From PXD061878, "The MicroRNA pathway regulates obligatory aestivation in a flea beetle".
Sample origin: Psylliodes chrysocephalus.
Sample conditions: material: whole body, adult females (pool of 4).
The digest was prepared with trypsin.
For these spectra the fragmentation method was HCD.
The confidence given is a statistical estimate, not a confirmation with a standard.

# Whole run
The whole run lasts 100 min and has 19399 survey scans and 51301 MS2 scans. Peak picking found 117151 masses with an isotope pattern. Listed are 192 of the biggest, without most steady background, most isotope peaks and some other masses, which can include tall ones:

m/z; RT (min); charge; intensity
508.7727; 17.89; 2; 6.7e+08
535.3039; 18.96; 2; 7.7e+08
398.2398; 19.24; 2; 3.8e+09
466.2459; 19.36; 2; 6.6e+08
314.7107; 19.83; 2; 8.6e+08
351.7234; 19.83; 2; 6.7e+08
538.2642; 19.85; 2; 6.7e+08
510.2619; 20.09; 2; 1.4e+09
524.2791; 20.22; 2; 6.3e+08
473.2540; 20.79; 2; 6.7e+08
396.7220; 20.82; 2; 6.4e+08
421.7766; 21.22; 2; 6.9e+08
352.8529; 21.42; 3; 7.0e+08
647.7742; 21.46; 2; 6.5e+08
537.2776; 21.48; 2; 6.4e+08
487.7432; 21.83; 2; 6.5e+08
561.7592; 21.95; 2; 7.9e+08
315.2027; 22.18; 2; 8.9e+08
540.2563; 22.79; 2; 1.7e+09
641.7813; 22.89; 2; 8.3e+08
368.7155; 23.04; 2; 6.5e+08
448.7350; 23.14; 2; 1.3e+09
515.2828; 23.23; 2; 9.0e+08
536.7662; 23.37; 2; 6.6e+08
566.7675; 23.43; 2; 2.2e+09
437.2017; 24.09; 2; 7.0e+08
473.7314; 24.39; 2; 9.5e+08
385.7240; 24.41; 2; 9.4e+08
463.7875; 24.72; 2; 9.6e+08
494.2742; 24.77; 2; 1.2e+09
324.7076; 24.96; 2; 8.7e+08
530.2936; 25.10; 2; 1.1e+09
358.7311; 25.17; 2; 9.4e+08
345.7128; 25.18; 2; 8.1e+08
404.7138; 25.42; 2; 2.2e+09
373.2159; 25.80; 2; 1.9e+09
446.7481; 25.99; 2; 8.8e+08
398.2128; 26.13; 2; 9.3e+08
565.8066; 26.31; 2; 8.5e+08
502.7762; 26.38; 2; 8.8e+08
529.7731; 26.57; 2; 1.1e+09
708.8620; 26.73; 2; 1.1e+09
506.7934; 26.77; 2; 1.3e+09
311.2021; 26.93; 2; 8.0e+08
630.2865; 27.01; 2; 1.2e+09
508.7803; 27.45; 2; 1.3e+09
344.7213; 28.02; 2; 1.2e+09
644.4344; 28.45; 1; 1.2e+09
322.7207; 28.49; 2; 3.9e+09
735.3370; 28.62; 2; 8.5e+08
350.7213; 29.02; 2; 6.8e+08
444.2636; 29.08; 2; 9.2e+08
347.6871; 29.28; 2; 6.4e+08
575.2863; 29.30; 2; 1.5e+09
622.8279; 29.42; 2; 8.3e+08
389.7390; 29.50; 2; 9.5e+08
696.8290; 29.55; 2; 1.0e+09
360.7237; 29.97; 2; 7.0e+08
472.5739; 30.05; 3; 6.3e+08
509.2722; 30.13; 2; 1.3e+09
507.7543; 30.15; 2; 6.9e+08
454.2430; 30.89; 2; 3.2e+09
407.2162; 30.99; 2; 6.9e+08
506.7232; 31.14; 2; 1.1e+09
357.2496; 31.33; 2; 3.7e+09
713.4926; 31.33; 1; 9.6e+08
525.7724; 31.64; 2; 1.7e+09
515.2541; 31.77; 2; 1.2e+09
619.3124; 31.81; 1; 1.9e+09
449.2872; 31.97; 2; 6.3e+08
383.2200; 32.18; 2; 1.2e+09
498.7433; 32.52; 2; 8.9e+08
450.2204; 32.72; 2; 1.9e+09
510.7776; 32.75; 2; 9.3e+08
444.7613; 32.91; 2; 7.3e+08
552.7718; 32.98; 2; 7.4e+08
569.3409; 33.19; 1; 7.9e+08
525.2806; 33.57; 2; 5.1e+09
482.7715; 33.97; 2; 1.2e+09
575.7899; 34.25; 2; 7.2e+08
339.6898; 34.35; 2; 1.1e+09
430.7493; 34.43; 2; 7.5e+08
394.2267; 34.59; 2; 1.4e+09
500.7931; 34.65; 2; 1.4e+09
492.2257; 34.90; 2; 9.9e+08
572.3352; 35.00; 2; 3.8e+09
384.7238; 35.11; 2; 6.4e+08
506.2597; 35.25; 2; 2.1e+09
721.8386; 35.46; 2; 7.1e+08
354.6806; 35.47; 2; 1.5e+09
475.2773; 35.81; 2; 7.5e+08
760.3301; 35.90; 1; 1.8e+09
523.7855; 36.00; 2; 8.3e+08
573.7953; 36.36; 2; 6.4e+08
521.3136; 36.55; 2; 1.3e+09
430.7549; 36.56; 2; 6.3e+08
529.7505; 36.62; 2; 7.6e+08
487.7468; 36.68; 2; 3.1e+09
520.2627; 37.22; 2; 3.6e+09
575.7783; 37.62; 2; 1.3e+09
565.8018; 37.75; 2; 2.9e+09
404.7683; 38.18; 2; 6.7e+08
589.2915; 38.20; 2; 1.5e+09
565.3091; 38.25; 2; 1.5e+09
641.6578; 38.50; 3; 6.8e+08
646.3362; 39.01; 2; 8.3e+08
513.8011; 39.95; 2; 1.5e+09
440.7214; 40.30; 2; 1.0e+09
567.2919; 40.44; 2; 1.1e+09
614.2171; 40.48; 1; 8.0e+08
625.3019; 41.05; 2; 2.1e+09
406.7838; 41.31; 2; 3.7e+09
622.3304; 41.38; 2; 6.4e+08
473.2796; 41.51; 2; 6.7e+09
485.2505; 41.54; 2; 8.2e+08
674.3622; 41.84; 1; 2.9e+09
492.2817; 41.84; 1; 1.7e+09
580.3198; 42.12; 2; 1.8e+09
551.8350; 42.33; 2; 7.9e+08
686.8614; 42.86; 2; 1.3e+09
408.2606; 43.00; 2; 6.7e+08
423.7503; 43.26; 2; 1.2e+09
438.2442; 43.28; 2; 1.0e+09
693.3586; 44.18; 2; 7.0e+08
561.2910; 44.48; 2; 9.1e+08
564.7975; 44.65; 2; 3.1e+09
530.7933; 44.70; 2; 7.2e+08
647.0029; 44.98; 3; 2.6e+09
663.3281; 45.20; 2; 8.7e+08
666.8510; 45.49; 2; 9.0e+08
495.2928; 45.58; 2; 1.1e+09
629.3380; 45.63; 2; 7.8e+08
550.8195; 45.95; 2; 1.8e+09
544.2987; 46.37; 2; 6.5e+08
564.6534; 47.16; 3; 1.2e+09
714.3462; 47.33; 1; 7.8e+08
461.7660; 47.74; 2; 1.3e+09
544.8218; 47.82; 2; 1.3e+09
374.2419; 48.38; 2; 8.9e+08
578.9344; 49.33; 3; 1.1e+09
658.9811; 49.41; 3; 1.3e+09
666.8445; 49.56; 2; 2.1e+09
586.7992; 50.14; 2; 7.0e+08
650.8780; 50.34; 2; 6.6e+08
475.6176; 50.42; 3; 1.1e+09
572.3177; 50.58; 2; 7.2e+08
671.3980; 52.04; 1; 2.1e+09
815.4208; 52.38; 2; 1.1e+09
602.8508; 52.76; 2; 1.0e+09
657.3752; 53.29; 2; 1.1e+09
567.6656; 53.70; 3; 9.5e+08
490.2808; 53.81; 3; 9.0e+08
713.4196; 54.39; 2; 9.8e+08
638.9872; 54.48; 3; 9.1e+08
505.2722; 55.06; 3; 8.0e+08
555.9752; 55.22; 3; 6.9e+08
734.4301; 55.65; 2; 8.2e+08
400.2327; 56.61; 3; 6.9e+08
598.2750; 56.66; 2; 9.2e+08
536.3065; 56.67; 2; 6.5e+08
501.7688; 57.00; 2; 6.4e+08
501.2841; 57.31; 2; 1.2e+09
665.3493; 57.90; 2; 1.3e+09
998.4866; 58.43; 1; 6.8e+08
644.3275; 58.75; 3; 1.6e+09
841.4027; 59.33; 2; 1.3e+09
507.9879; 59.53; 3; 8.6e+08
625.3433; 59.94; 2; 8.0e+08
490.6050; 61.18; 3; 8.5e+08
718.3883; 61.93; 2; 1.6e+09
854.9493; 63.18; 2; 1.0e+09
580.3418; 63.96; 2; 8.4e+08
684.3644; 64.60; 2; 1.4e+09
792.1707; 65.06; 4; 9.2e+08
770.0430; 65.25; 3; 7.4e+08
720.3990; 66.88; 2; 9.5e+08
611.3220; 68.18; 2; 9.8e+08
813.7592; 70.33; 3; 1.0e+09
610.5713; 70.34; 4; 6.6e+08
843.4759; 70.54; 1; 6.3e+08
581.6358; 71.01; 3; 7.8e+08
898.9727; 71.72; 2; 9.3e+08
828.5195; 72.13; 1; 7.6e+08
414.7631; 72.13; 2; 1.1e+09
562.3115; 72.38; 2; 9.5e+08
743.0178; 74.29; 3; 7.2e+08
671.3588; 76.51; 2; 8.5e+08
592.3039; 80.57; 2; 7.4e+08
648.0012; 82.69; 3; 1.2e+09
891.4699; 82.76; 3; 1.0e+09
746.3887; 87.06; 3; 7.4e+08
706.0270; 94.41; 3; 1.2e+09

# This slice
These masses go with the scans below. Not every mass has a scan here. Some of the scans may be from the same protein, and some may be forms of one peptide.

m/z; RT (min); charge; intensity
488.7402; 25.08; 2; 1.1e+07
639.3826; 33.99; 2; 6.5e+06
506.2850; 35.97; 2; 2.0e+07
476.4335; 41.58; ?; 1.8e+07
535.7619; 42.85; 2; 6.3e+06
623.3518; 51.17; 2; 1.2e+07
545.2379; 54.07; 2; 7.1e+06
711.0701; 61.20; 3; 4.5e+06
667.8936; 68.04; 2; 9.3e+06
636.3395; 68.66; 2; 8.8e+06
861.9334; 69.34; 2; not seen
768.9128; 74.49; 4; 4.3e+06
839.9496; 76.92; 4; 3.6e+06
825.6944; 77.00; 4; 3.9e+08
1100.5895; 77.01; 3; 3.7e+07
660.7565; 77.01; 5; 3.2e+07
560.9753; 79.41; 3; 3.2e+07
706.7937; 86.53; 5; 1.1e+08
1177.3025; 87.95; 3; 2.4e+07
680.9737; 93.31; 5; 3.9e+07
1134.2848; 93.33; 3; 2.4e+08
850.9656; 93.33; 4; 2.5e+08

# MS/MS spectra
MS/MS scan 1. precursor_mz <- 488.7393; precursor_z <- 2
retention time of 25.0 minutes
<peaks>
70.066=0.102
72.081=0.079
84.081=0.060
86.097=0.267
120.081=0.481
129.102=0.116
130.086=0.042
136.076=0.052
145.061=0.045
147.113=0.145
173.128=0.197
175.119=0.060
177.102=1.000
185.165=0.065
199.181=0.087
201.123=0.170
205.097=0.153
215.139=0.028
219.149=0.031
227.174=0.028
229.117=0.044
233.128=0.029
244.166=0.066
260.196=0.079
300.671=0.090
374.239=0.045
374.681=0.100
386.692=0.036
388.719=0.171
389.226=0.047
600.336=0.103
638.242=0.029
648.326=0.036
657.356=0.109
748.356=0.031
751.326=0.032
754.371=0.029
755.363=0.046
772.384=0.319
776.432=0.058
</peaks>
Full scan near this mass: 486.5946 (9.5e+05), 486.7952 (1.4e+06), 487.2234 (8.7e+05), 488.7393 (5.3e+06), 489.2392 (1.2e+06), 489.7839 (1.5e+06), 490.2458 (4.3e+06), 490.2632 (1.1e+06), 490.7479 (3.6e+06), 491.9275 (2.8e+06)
Sequences that fit:
1. GFN[Deamidated]GPENLK (99%)
Source protein: Malate dehydrogenase, mitochondrial (PSYICH_LOCUS1346, A0A9P0CJV0)
Fragment ions:
70.066 → immonium P
84.081 → immonium K-NH3
86.097 → immonium L/I
120.081 → immonium F
129.102 → y1-H2O
130.086 → y1-NH3
147.113 → y1
177.102 → a2
205.097 → b2
260.196 → y2
300.671 → y5^2+
374.239 → y3
386.692 → y7^2+
600.336 → y5
657.356 → y6
754.371 → y7-H2O
755.363 → y7-NH3
772.384 → y7

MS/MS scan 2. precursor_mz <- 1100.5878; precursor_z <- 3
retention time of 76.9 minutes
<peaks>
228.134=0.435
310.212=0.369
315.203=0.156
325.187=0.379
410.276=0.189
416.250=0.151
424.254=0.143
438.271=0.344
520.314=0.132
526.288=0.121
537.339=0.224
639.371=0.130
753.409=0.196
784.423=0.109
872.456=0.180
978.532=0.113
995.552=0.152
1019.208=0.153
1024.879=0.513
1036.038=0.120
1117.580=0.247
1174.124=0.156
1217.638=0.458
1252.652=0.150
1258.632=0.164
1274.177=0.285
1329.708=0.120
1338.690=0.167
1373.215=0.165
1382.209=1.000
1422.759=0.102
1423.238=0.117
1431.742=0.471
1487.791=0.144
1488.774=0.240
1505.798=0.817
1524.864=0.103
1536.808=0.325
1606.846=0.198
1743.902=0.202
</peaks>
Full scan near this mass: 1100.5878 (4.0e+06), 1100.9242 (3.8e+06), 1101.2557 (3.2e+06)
Sequences that fit:
1. INPLVSELSLYDLVHTPGVAADLSHIETPAK (99%)
Source protein: Malate dehydrogenase, mitochondrial (PSYICH_LOCUS1346, A0A9P0CJV0)
Fragment ions:
228.134 → b2
310.212 → int PLV
315.203 → y3
325.187 → b3
410.276 → a4
416.250 → y4
424.254 → int NPLV
438.271 → b4
520.314 → b5-NH3
526.288 → int PLVSE
537.339 → b5
639.371 → int PLVSEL
753.409 → b7
872.456 → y17^2+
978.532 → y19^2+
995.552 → y9
1024.879 → y29^3+
1036.038 → y20^2+
1117.580 → y21^2+
1174.124 → y22^2+
1217.638 → y23^2+
1252.652 → y12
1274.177 → y24^2+
1338.690 → y25^2+
1373.215 → y26-H2O^2+
1382.209 → y26^2+
1423.238 → y27-NH3^2+
1431.742 → y27^2+
1487.791 → y15-H2O
1488.774 → y15-NH3
1505.798 → y15
1536.808 → y29^2+
1606.846 → y16
1743.902 → y17

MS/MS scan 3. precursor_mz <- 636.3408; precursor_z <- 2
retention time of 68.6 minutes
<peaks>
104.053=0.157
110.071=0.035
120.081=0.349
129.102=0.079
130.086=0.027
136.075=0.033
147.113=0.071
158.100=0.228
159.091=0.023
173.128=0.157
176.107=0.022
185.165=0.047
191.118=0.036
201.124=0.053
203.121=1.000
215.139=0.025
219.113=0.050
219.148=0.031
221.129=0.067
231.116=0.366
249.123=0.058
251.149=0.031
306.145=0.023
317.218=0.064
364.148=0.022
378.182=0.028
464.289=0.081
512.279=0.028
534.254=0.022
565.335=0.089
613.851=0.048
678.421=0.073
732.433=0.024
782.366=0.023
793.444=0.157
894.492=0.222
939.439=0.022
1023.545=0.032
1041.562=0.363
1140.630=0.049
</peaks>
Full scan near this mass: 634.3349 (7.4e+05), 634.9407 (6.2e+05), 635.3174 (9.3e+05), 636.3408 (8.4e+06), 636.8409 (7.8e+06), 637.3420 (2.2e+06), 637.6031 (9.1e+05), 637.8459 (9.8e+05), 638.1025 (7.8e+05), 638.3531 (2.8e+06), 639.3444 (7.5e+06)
Sequences that fit:
1. MVFTDITFGIK (99%)
Source protein: 28S ribosomal protein S22, mitochondrial (PSYICH_LOCUS5914, A0A9P0CQP9)
Fragment ions:
104.053 → immonium M
120.081 → immonium F
129.102 → y1-H2O
130.086 → y1-NH3
147.113 → y1
203.121 → a2
215.139 → int IT
221.129 → int FT-CO
231.116 → b2
249.123 → int FT
306.145 → int TFG
317.218 → y3
364.148 → int FTD
378.182 → b3
464.289 → y4
512.279 → y9-H2O^2+
565.335 → y5
678.421 → y6
793.444 → y7
894.492 → y8
1023.545 → y9-H2O
1041.562 → y9
1140.630 → y10

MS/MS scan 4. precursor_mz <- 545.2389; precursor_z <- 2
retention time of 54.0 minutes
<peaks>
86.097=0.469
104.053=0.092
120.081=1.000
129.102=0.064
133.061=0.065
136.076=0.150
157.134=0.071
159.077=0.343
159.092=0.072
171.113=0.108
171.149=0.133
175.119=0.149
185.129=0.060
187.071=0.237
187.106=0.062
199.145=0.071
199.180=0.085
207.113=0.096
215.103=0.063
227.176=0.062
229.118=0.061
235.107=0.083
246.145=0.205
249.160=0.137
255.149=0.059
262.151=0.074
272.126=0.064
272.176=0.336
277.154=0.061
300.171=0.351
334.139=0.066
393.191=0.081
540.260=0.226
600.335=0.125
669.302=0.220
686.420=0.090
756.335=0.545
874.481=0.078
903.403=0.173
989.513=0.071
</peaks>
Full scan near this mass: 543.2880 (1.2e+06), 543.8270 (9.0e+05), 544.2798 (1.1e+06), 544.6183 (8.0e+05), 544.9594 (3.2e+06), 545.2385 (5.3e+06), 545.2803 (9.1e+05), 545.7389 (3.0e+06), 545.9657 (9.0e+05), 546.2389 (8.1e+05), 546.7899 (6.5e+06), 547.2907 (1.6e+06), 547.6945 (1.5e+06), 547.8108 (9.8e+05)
Sequences that fit:
1. DAFSEFMSR (99%)
Source protein: Ubiquilin-like protein (PSYICH_LOCUS10759, A0A9P0GEU7)
Fragment ions:
104.053 → immonium M
120.081 → immonium F
159.077 → a2
175.119 → y1
187.071 → b2
207.113 → int FS-CO
235.107 → int FS
262.151 → y2
334.139 → b3
393.191 → y3
540.260 → y4
669.302 → y5
756.335 → y6
903.403 → y7

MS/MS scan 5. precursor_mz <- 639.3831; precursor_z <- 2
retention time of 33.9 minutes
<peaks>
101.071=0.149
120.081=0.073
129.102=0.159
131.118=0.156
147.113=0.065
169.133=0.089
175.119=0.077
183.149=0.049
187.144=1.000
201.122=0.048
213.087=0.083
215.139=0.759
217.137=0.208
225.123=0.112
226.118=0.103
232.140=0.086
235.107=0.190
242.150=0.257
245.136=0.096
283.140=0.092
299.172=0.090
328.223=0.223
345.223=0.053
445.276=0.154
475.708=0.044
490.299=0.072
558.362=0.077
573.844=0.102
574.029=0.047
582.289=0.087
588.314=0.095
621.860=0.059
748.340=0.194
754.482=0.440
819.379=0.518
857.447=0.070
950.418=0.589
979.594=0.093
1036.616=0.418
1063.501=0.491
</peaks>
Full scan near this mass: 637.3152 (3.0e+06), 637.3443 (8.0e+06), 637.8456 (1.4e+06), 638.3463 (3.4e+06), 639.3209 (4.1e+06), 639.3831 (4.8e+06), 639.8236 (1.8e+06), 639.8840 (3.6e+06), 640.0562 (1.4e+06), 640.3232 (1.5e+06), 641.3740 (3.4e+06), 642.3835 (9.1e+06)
Sequences that fit:
1. IQGPQPVIGQIK (99%)
Source protein: Mitochondrial 2-oxodicarboxylate carrier (PSYICH_LOCUS5213, A0A9P0GAP9)
Fragment ions:
101.071 → immonium Q
129.102 → y1-H2O
147.113 → y1
225.123 → b2-NH3
242.150 → b2
283.140 → int QGP
299.172 → b3
445.276 → y4
490.299 → y9^2+
558.362 → y5
754.482 → y7
979.594 → y9
1036.616 → y10
Likely also present: TIIMAC[Carbamidomethyl]NEIGR (2+), giving y1 175.119, b2 215.139, y2 232.140, b3 328.223, y3 345.223, y5 588.314, y6 748.340, y7 819.379, y8 950.418, y9 1063.501

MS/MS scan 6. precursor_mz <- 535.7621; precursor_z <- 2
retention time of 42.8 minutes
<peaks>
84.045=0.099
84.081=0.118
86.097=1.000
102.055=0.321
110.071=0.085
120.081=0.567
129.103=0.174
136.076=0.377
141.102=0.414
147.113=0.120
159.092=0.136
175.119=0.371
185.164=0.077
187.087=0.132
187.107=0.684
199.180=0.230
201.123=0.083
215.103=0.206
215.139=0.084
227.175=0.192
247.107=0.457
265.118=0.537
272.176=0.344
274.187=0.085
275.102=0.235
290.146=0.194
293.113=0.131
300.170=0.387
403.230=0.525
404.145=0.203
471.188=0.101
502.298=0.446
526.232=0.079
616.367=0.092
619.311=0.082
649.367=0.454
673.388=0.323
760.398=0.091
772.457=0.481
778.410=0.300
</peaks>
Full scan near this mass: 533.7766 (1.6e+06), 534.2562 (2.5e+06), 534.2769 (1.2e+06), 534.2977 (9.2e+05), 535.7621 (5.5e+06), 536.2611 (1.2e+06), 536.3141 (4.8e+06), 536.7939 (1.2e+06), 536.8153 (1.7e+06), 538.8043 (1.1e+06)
Sequences that fit:
1. EYEFVLDR (99%)
Source protein: 28S ribosomal protein S22, mitochondrial (PSYICH_LOCUS5914, A0A9P0CQP9)
Fragment ions:
84.045 → immonium E-H2O
86.097 → immonium L/I
102.055 → a1
120.081 → immonium F
136.076 → immonium Y
175.119 → y1
265.118 → a2
275.102 → b2-H2O
290.146 → y2
293.113 → b2
403.230 → y3
404.145 → b3-H2O
502.298 → y4
649.367 → y5
760.398 → y6-H2O
778.410 → y6

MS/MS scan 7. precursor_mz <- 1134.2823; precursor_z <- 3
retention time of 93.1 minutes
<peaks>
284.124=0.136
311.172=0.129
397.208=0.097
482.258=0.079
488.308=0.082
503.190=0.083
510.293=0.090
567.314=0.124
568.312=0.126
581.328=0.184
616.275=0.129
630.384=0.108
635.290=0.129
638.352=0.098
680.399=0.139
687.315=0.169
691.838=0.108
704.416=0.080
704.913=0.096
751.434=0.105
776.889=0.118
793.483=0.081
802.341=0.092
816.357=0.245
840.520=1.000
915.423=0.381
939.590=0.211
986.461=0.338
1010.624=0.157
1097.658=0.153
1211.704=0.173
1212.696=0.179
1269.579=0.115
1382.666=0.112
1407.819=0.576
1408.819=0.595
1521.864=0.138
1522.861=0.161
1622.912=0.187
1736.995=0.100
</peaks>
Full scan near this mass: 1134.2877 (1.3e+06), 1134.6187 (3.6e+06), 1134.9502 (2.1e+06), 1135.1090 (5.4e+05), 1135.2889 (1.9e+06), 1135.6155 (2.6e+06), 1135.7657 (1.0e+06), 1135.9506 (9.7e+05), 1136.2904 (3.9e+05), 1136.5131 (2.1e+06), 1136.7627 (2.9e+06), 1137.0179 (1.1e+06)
Sequences that fit:
1. ALAEC[Carbamidomethyl]AAEVAPDALIGIITNPVNSAVPIAAEVLK (99%)
Source protein: Malate dehydrogenase, mitochondrial (PSYICH_LOCUS1346, A0A9P0CJV0)
Fragment ions:
284.124 → int APD
311.172 → int NPV
397.208 → int EVAP
482.258 → int PIAAE
488.308 → y4
510.293 → int PDALI
567.314 → int PDALIG
568.312 → int PVNSAV
581.328 → int PIAAEV
616.275 → b6
630.384 → y6
687.315 → b7
704.416 → y14^2+
704.913 → y14^2+ M+1
816.357 → b8
840.520 → y8
915.423 → b9
939.590 → y9
986.461 → b10
1010.624 → y10
1097.658 → y11
1211.704 → y12
1269.579 → b13
1382.666 → b14
1407.819 → y14
1408.819 → y14 M+1
1521.864 → y15
1522.861 → y15 M+1
1622.912 → y16

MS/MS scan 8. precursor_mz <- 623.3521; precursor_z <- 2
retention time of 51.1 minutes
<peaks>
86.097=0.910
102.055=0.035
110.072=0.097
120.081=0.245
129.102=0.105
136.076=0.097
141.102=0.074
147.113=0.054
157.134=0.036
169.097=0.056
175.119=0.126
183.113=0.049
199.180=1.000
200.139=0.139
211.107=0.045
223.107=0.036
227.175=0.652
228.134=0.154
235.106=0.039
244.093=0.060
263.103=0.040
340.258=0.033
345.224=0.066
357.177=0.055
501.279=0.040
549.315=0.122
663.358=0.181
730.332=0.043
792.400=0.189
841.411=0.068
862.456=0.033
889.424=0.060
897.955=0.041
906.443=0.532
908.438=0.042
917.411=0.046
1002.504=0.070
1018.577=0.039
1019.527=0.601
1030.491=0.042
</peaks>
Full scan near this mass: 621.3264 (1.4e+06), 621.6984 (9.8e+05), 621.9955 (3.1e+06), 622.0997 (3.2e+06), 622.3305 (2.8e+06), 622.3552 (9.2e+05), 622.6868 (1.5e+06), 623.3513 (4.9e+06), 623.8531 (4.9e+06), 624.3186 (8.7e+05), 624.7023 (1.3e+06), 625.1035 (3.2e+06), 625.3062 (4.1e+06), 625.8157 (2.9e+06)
Sequences that fit:
1. LIINENGFGLR (99%)
Source protein: Mitochondrial 2-oxodicarboxylate carrier (PSYICH_LOCUS5213, A0A9P0GAP9)
Fragment ions:
86.097 → immonium L/I
102.055 → immonium E
120.081 → immonium F
175.119 → y1
199.180 → a2
200.139 → int IN-CO
227.175 → b2
228.134 → int IN
244.093 → int NE
340.258 → b3
345.224 → y3
357.177 → int INE
549.315 → y5
663.358 → y6
792.400 → y7
889.424 → y8-NH3
906.443 → y8
1002.504 → y9-NH3
1019.527 → y9

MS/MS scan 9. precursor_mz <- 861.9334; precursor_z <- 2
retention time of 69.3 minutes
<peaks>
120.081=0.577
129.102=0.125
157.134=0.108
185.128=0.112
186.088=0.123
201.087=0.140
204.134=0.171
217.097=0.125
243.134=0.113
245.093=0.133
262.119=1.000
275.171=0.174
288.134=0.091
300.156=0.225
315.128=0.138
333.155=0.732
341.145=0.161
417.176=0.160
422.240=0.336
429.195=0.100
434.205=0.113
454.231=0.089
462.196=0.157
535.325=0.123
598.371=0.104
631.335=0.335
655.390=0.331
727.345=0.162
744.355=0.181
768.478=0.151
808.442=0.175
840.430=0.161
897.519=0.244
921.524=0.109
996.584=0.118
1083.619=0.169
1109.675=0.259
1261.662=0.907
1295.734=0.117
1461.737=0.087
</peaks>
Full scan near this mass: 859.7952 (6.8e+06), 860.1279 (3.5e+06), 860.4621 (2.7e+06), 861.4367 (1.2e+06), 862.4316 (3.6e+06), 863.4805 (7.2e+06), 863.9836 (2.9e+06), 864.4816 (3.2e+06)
Sequences that fit:
1. FNAEPDQLC[Carbamidomethyl]LIFAGK (99%)
Source protein: Ubiquilin-like protein (PSYICH_LOCUS10759, A0A9P0GEU7)
Fragment ions:
120.081 → immonium F
129.102 → y1-H2O
186.088 → int NA
201.087 → int AE
204.134 → y2
245.093 → b2-NH3
262.119 → b2
275.171 → y3
315.128 → int NAE
333.155 → b3
341.145 → int PDQ
422.240 → y4
434.205 → a4
454.231 → int PDQL
462.196 → b4
535.325 → y5
631.335 → y11^2+
727.345 → int PDQLC[Carbamidomethyl]L
808.442 → y7
921.524 → y8
1261.662 → y11
1461.737 → y13

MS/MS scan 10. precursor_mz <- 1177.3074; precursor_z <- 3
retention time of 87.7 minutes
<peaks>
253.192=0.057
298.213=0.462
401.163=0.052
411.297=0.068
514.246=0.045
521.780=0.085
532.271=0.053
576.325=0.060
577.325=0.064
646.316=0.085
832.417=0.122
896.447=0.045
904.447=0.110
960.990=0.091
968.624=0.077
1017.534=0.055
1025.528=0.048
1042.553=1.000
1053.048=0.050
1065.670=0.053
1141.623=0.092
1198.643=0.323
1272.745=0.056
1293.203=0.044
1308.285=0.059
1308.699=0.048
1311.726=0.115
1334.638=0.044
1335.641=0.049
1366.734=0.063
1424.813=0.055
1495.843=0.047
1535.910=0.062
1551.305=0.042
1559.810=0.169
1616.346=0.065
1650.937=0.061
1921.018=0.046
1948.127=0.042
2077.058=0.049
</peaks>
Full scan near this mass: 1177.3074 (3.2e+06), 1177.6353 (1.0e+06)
Sequences that fit:
1. ALAEC[Carbamidomethyl]AAEVAPDALIGIITN[Deamidated]PVNSAVPIAAEVLKK (50%)
2. ALAEC[Carbamidomethyl]AAEVAPDALIGIITNPVN[Deamidated]SAVPIAAEVLKK (5%)
Source protein: Malate dehydrogenase, mitochondrial (PSYICH_LOCUS1346, A0A9P0CJV0), if the peptide is right
Fragment ions under the best match:
968.624 → y9
1272.745 → y25^2+
1535.910 → y15
1650.937 → y16

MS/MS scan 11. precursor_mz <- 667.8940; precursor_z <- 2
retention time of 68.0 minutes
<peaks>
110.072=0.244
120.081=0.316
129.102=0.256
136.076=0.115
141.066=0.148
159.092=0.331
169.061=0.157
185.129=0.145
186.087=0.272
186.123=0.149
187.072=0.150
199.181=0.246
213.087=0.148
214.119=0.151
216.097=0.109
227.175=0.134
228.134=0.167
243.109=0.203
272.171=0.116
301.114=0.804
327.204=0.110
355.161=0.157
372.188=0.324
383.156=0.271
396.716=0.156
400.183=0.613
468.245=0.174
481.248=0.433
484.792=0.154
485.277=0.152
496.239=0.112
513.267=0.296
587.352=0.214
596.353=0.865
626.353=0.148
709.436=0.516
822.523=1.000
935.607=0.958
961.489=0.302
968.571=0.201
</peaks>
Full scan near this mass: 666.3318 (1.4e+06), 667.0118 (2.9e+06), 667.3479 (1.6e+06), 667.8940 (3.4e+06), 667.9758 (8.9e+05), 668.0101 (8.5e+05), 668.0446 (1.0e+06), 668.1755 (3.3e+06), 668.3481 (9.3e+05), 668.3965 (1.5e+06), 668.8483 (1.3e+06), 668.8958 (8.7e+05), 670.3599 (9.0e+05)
Sequences that fit:
1. NAN[Deamidated]VIIIPAGVPR (80%)
2. N[Deamidated]ANVIIIPAGVPR (20%)
Source protein: Malate dehydrogenase, mitochondrial (PSYICH_LOCUS1346, A0A9P0CJV0)
Fragment ions under the best match:
169.061 → b2-NH3
186.087 → b2
187.072 → int AN[Deamidated]
199.181 → int II-CO
227.175 → int II
228.134 → int AGV
272.171 → y2
301.114 → b3
372.188 → a4
383.156 → b4-NH3
400.183 → b4
496.239 → b5-NH3
513.267 → b5
596.353 → y6
626.353 → b6
709.436 → y7
822.523 → y8
935.607 → y9

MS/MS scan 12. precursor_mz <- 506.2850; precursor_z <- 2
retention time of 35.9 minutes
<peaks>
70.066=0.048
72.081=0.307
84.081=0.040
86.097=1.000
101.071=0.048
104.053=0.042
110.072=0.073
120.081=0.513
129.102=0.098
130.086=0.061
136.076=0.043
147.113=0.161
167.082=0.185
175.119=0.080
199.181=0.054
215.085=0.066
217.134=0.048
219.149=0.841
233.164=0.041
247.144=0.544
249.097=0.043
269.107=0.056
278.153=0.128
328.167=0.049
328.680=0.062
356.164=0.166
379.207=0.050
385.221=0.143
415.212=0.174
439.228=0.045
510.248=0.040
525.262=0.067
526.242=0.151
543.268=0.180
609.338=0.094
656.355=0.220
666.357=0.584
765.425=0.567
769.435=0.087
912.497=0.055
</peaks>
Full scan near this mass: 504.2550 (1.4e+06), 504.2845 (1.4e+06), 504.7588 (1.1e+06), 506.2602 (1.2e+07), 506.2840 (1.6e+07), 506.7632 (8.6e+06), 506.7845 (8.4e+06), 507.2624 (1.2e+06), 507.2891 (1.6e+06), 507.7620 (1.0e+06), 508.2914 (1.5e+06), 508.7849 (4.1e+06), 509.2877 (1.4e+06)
Sequences that fit:
1. VFVGGLTYR (99%)
Source protein: a variant or close relative of RRM domain-containing protein (PSYICH_LOCUS5098, A0A9P0CQS3)
Fragment ions:
72.081 → immonium V
86.097 → immonium L/I
120.081 → immonium F
136.076 → immonium Y
175.119 → y1
219.149 → a2
247.144 → b2
385.221 → b4-H2O
439.228 → y3
609.338 → y5
666.357 → y6
765.425 → y7
912.497 → y8

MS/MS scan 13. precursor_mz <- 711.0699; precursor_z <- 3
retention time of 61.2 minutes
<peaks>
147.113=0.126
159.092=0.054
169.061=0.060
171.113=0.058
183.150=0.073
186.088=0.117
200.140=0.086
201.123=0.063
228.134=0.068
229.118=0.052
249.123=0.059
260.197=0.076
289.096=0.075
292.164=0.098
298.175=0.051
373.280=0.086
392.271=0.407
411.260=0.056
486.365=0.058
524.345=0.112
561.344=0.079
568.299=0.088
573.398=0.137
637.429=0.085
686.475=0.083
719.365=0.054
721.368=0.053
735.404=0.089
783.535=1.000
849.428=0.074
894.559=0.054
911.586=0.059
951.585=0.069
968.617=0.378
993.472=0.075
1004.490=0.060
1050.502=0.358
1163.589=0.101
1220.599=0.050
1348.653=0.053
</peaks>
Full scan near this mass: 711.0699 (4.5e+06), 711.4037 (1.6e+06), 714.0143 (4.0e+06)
Sequences that fit:
1. YKVAVC[Carbamidomethyl]GASGGIGQPLSLLLK (99%)
Source protein: Malate dehydrogenase, mitochondrial (PSYICH_LOCUS1346, A0A9P0CJV0)
Fragment ions:
147.113 → y1
171.113 → int VA
186.088 → int GQ
201.123 → int LS
228.134 → int GGI
260.197 → y2
289.096 → int C[Carbamidomethyl]GA
292.164 → b2
298.175 → int PLS
373.280 → y3
392.271 → y7^2+
411.260 → int PLSL
486.365 → y4
524.345 → int PLSLL
561.344 → b5
573.398 → y5
637.429 → int PLSLLL
686.475 → y6
721.368 → b6
783.535 → y7
849.428 → b8
894.559 → y8-NH3
911.586 → y8
951.585 → y9-NH3
968.617 → y9
993.472 → b10
1050.502 → b11
1163.589 → b12
1220.599 → b13
1348.653 → b14

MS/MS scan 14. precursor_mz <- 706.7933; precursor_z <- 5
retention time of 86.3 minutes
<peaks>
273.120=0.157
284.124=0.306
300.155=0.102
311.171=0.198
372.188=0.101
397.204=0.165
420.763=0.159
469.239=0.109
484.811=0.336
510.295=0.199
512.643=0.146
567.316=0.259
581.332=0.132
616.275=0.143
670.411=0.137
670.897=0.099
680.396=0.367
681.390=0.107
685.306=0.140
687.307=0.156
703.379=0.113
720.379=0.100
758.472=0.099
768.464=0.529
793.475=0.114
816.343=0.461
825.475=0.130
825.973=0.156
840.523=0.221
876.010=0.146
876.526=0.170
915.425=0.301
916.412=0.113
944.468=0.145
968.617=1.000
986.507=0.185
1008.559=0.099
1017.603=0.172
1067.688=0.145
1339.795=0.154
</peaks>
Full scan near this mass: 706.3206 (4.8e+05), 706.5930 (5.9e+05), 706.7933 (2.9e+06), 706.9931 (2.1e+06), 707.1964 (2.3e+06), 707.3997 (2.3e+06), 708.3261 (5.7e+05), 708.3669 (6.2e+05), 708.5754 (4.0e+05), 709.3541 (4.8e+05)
Sequences that fit:
1. ALAEC[Carbamidomethyl]AAEVAPDALIGIITNPVNSAVPIAAEVLKK picked at isotope +1 (90%)
Source protein: Malate dehydrogenase, mitochondrial (PSYICH_LOCUS1346, A0A9P0CJV0)
Fragment ions:
273.120 → int NSA
284.124 → int APD
300.155 → int AEV
311.171 → int NPV
372.188 → int VNSA
469.239 → int PVNSA
484.811 → y9^2+
510.295 → int PDALI
512.643 → y15^3+
567.316 → int PDALIG
581.332 → int PIAAEV
616.275 → b6
670.411 → y13^2+
687.307 → b7
758.472 → y7
768.464 → y15^2+
816.343 → b8
825.475 → y16^2+
825.973 → y16^2+ M+1
876.010 → y17^2+
915.425 → b9
968.617 → y9
1017.603 → y20^2+
1067.688 → y10
1339.795 → y13

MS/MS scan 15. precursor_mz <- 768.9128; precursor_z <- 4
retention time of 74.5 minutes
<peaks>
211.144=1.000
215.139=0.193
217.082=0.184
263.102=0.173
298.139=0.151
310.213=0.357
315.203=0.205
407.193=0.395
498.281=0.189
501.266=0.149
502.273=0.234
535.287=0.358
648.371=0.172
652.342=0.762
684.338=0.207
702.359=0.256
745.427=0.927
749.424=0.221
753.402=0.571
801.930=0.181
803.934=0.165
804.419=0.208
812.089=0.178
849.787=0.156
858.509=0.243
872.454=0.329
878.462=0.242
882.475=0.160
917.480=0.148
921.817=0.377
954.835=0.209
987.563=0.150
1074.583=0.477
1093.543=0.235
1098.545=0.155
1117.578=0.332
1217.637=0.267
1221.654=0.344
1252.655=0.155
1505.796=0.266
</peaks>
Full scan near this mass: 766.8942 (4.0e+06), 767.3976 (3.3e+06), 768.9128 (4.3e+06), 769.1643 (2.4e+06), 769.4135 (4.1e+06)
Against scan 2, the neutral mass is about 227.12 Da lighter. Recurring here: that scan's y3, y12, y15, y17^2+ and y23^2+. Shifted by that mass: that scan's b5 to 310.213 (b3 here).
Sequences that fit:
1. PLVSELSLYDLVHTPGVAADLSHIETPAK (90%)
Source protein: Malate dehydrogenase, mitochondrial (PSYICH_LOCUS1346, A0A9P0CJV0)
Fragment ions:
211.144 → b2
217.082 → int SE
310.213 → b3
315.203 → y3
498.281 → y9^2+
753.402 → y15^2+
812.089 → y23^3+
849.787 → y24^3+
872.454 → y17^2+
882.475 → y8
921.817 → y26^3+
954.835 → y27^3+
1093.543 → y10-NH3
1117.578 → b10
1217.637 → y23^2+
1252.655 → y12
1505.796 → y15

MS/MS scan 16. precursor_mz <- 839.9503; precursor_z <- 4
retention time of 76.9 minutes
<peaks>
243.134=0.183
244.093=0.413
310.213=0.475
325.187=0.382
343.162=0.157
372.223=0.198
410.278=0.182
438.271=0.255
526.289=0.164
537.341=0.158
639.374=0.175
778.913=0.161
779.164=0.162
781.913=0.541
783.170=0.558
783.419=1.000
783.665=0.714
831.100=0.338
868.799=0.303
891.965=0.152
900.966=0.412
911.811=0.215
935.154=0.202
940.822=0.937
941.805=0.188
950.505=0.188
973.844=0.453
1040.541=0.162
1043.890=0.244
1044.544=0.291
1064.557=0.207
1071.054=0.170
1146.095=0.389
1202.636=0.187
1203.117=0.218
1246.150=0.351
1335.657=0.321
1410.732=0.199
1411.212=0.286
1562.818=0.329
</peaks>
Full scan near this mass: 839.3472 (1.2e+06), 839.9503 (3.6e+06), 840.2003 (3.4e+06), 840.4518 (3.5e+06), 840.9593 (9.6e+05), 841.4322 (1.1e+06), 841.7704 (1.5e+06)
Sequences that fit:
1. INPLVSELSLYDLVHTPGVAADLSH[Carbamidomethyl]IETPAK (20%)
2. INPLVSELSLYDLVHTPGVAADLSHIETPAK[Carbamidomethyl] (5%)
Source protein: Malate dehydrogenase, mitochondrial (PSYICH_LOCUS1346, A0A9P0CJV0), if the peptide is right
Fragment ions under the best match:
243.134 → int EL
310.213 → int PLV
325.187 → b3
410.278 → a4
438.271 → b4
526.289 → int PLVSE
537.341 → b5
639.374 → int PLVSEL
781.913 → y15^2+
783.170 → y29^4+
783.419 → y29^4+ M+1
783.665 → y29^4+ M+2
831.100 → y23^3+
868.799 → y24^3+
891.965 → y17-H2O^2+
900.966 → y17^2+
911.811 → y25^3+
940.822 → y26^3+
950.505 → y18^2+
973.844 → y27^3+
1043.890 → y29^3+
1064.557 → y20^2+
1146.095 → y21^2+
1202.636 → y22^2+
1246.150 → y23^2+
1410.732 → y26^2+
1562.818 → y15

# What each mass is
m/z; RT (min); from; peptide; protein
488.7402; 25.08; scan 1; GFN[Deamidated]GPENLK; Malate dehydrogenase, mitochondrial (A0A9P0CJV0)
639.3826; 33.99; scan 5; IQGPQPVIGQIK; Mitochondrial 2-oxodicarboxylate carrier (A0A9P0GAP9)
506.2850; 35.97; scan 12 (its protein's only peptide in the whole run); VFVGGLTYR; a variant or close relative of RRM domain-containing protein (A0A9P0CQS3) (rests on one peptide)
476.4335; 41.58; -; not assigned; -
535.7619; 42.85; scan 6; EYEFVLDR; 28S ribosomal protein S22, mitochondrial (A0A9P0CQP9)
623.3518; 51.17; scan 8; LIINENGFGLR; Mitochondrial 2-oxodicarboxylate carrier (A0A9P0GAP9)
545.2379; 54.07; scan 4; DAFSEFMSR; Ubiquilin-like protein (A0A9P0GEU7)
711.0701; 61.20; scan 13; YKVAVC[Carbamidomethyl]GASGGIGQPLSLLLK; Malate dehydrogenase, mitochondrial (A0A9P0CJV0)
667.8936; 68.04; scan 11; NAN[Deamidated]VIIIPAGVPR (site uncertain); Malate dehydrogenase, mitochondrial (A0A9P0CJV0)
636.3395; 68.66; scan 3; MVFTDITFGIK; 28S ribosomal protein S22, mitochondrial (A0A9P0CQP9)
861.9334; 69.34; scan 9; FNAEPDQLC[Carbamidomethyl]LIFAGK; Ubiquilin-like protein (A0A9P0GEU7)
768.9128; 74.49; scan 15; PLVSELSLYDLVHTPGVAADLSHIETPAK; Malate dehydrogenase, mitochondrial (A0A9P0CJV0)
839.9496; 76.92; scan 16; INPLVSELSLYDLVHTPGVAADLSH[Carbamidomethyl]IETPAK (only a guess); Malate dehydrogenase, mitochondrial (A0A9P0CJV0), if the peptide is right
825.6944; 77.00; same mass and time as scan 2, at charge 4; INPLVSELSLYDLVHTPGVAADLSHIETPAK; Malate dehydrogenase, mitochondrial (A0A9P0CJV0)
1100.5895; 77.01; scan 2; INPLVSELSLYDLVHTPGVAADLSHIETPAK; Malate dehydrogenase, mitochondrial (A0A9P0CJV0)
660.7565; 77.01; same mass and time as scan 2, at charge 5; INPLVSELSLYDLVHTPGVAADLSHIETPAK; Malate dehydrogenase, mitochondrial (A0A9P0CJV0)
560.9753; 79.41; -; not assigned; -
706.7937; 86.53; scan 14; ALAEC[Carbamidomethyl]AAEVAPDALIGIITNPVNSAVPIAAEVLKK picked at isotope +1; Malate dehydrogenase, mitochondrial (A0A9P0CJV0)
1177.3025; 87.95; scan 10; ALAEC[Carbamidomethyl]AAEVAPDALIGIITN[Deamidated]PVNSAVPIAAEVLKK (uncertain); Malate dehydrogenase, mitochondrial (A0A9P0CJV0), if the peptide is right
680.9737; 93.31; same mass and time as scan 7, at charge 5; ALAEC[Carbamidomethyl]AAEVAPDALIGIITNPVNSAVPIAAEVLK; Malate dehydrogenase, mitochondrial (A0A9P0CJV0)
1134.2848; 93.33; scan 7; ALAEC[Carbamidomethyl]AAEVAPDALIGIITNPVNSAVPIAAEVLK; Malate dehydrogenase, mitochondrial (A0A9P0CJV0)
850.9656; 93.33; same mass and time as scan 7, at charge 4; ALAEC[Carbamidomethyl]AAEVAPDALIGIITNPVNSAVPIAAEVLK; Malate dehydrogenase, mitochondrial (A0A9P0CJV0)

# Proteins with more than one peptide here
- Scans 1, 2, 7, 11, 13, 14 and 15: 7 peptides of Malate dehydrogenase, mitochondrial (PSYICH_LOCUS1346, A0A9P0CJV0). These scans cover residues 24-75, 78-86, 91-103 and 122-156 of its 335 residues. Scans 10 and 16 may belong here too.
- Scans 3 and 6: 2 peptides of 28S ribosomal protein S22, mitochondrial (PSYICH_LOCUS5914, A0A9P0CQP9). These scans cover residues 140-150 and 207-214 of its 347 residues.
- Scans 4 and 9: 2 peptides of Ubiquilin-like protein (PSYICH_LOCUS10759, A0A9P0GEU7). These scans cover residues 140-154 and 499-507 of its 572 residues.
- Scans 5 and 8: 2 peptides of Mitochondrial 2-oxodicarboxylate carrier (PSYICH_LOCUS5213, A0A9P0GAP9). These scans cover residues 158-168 and 237-248 of its 302 residues.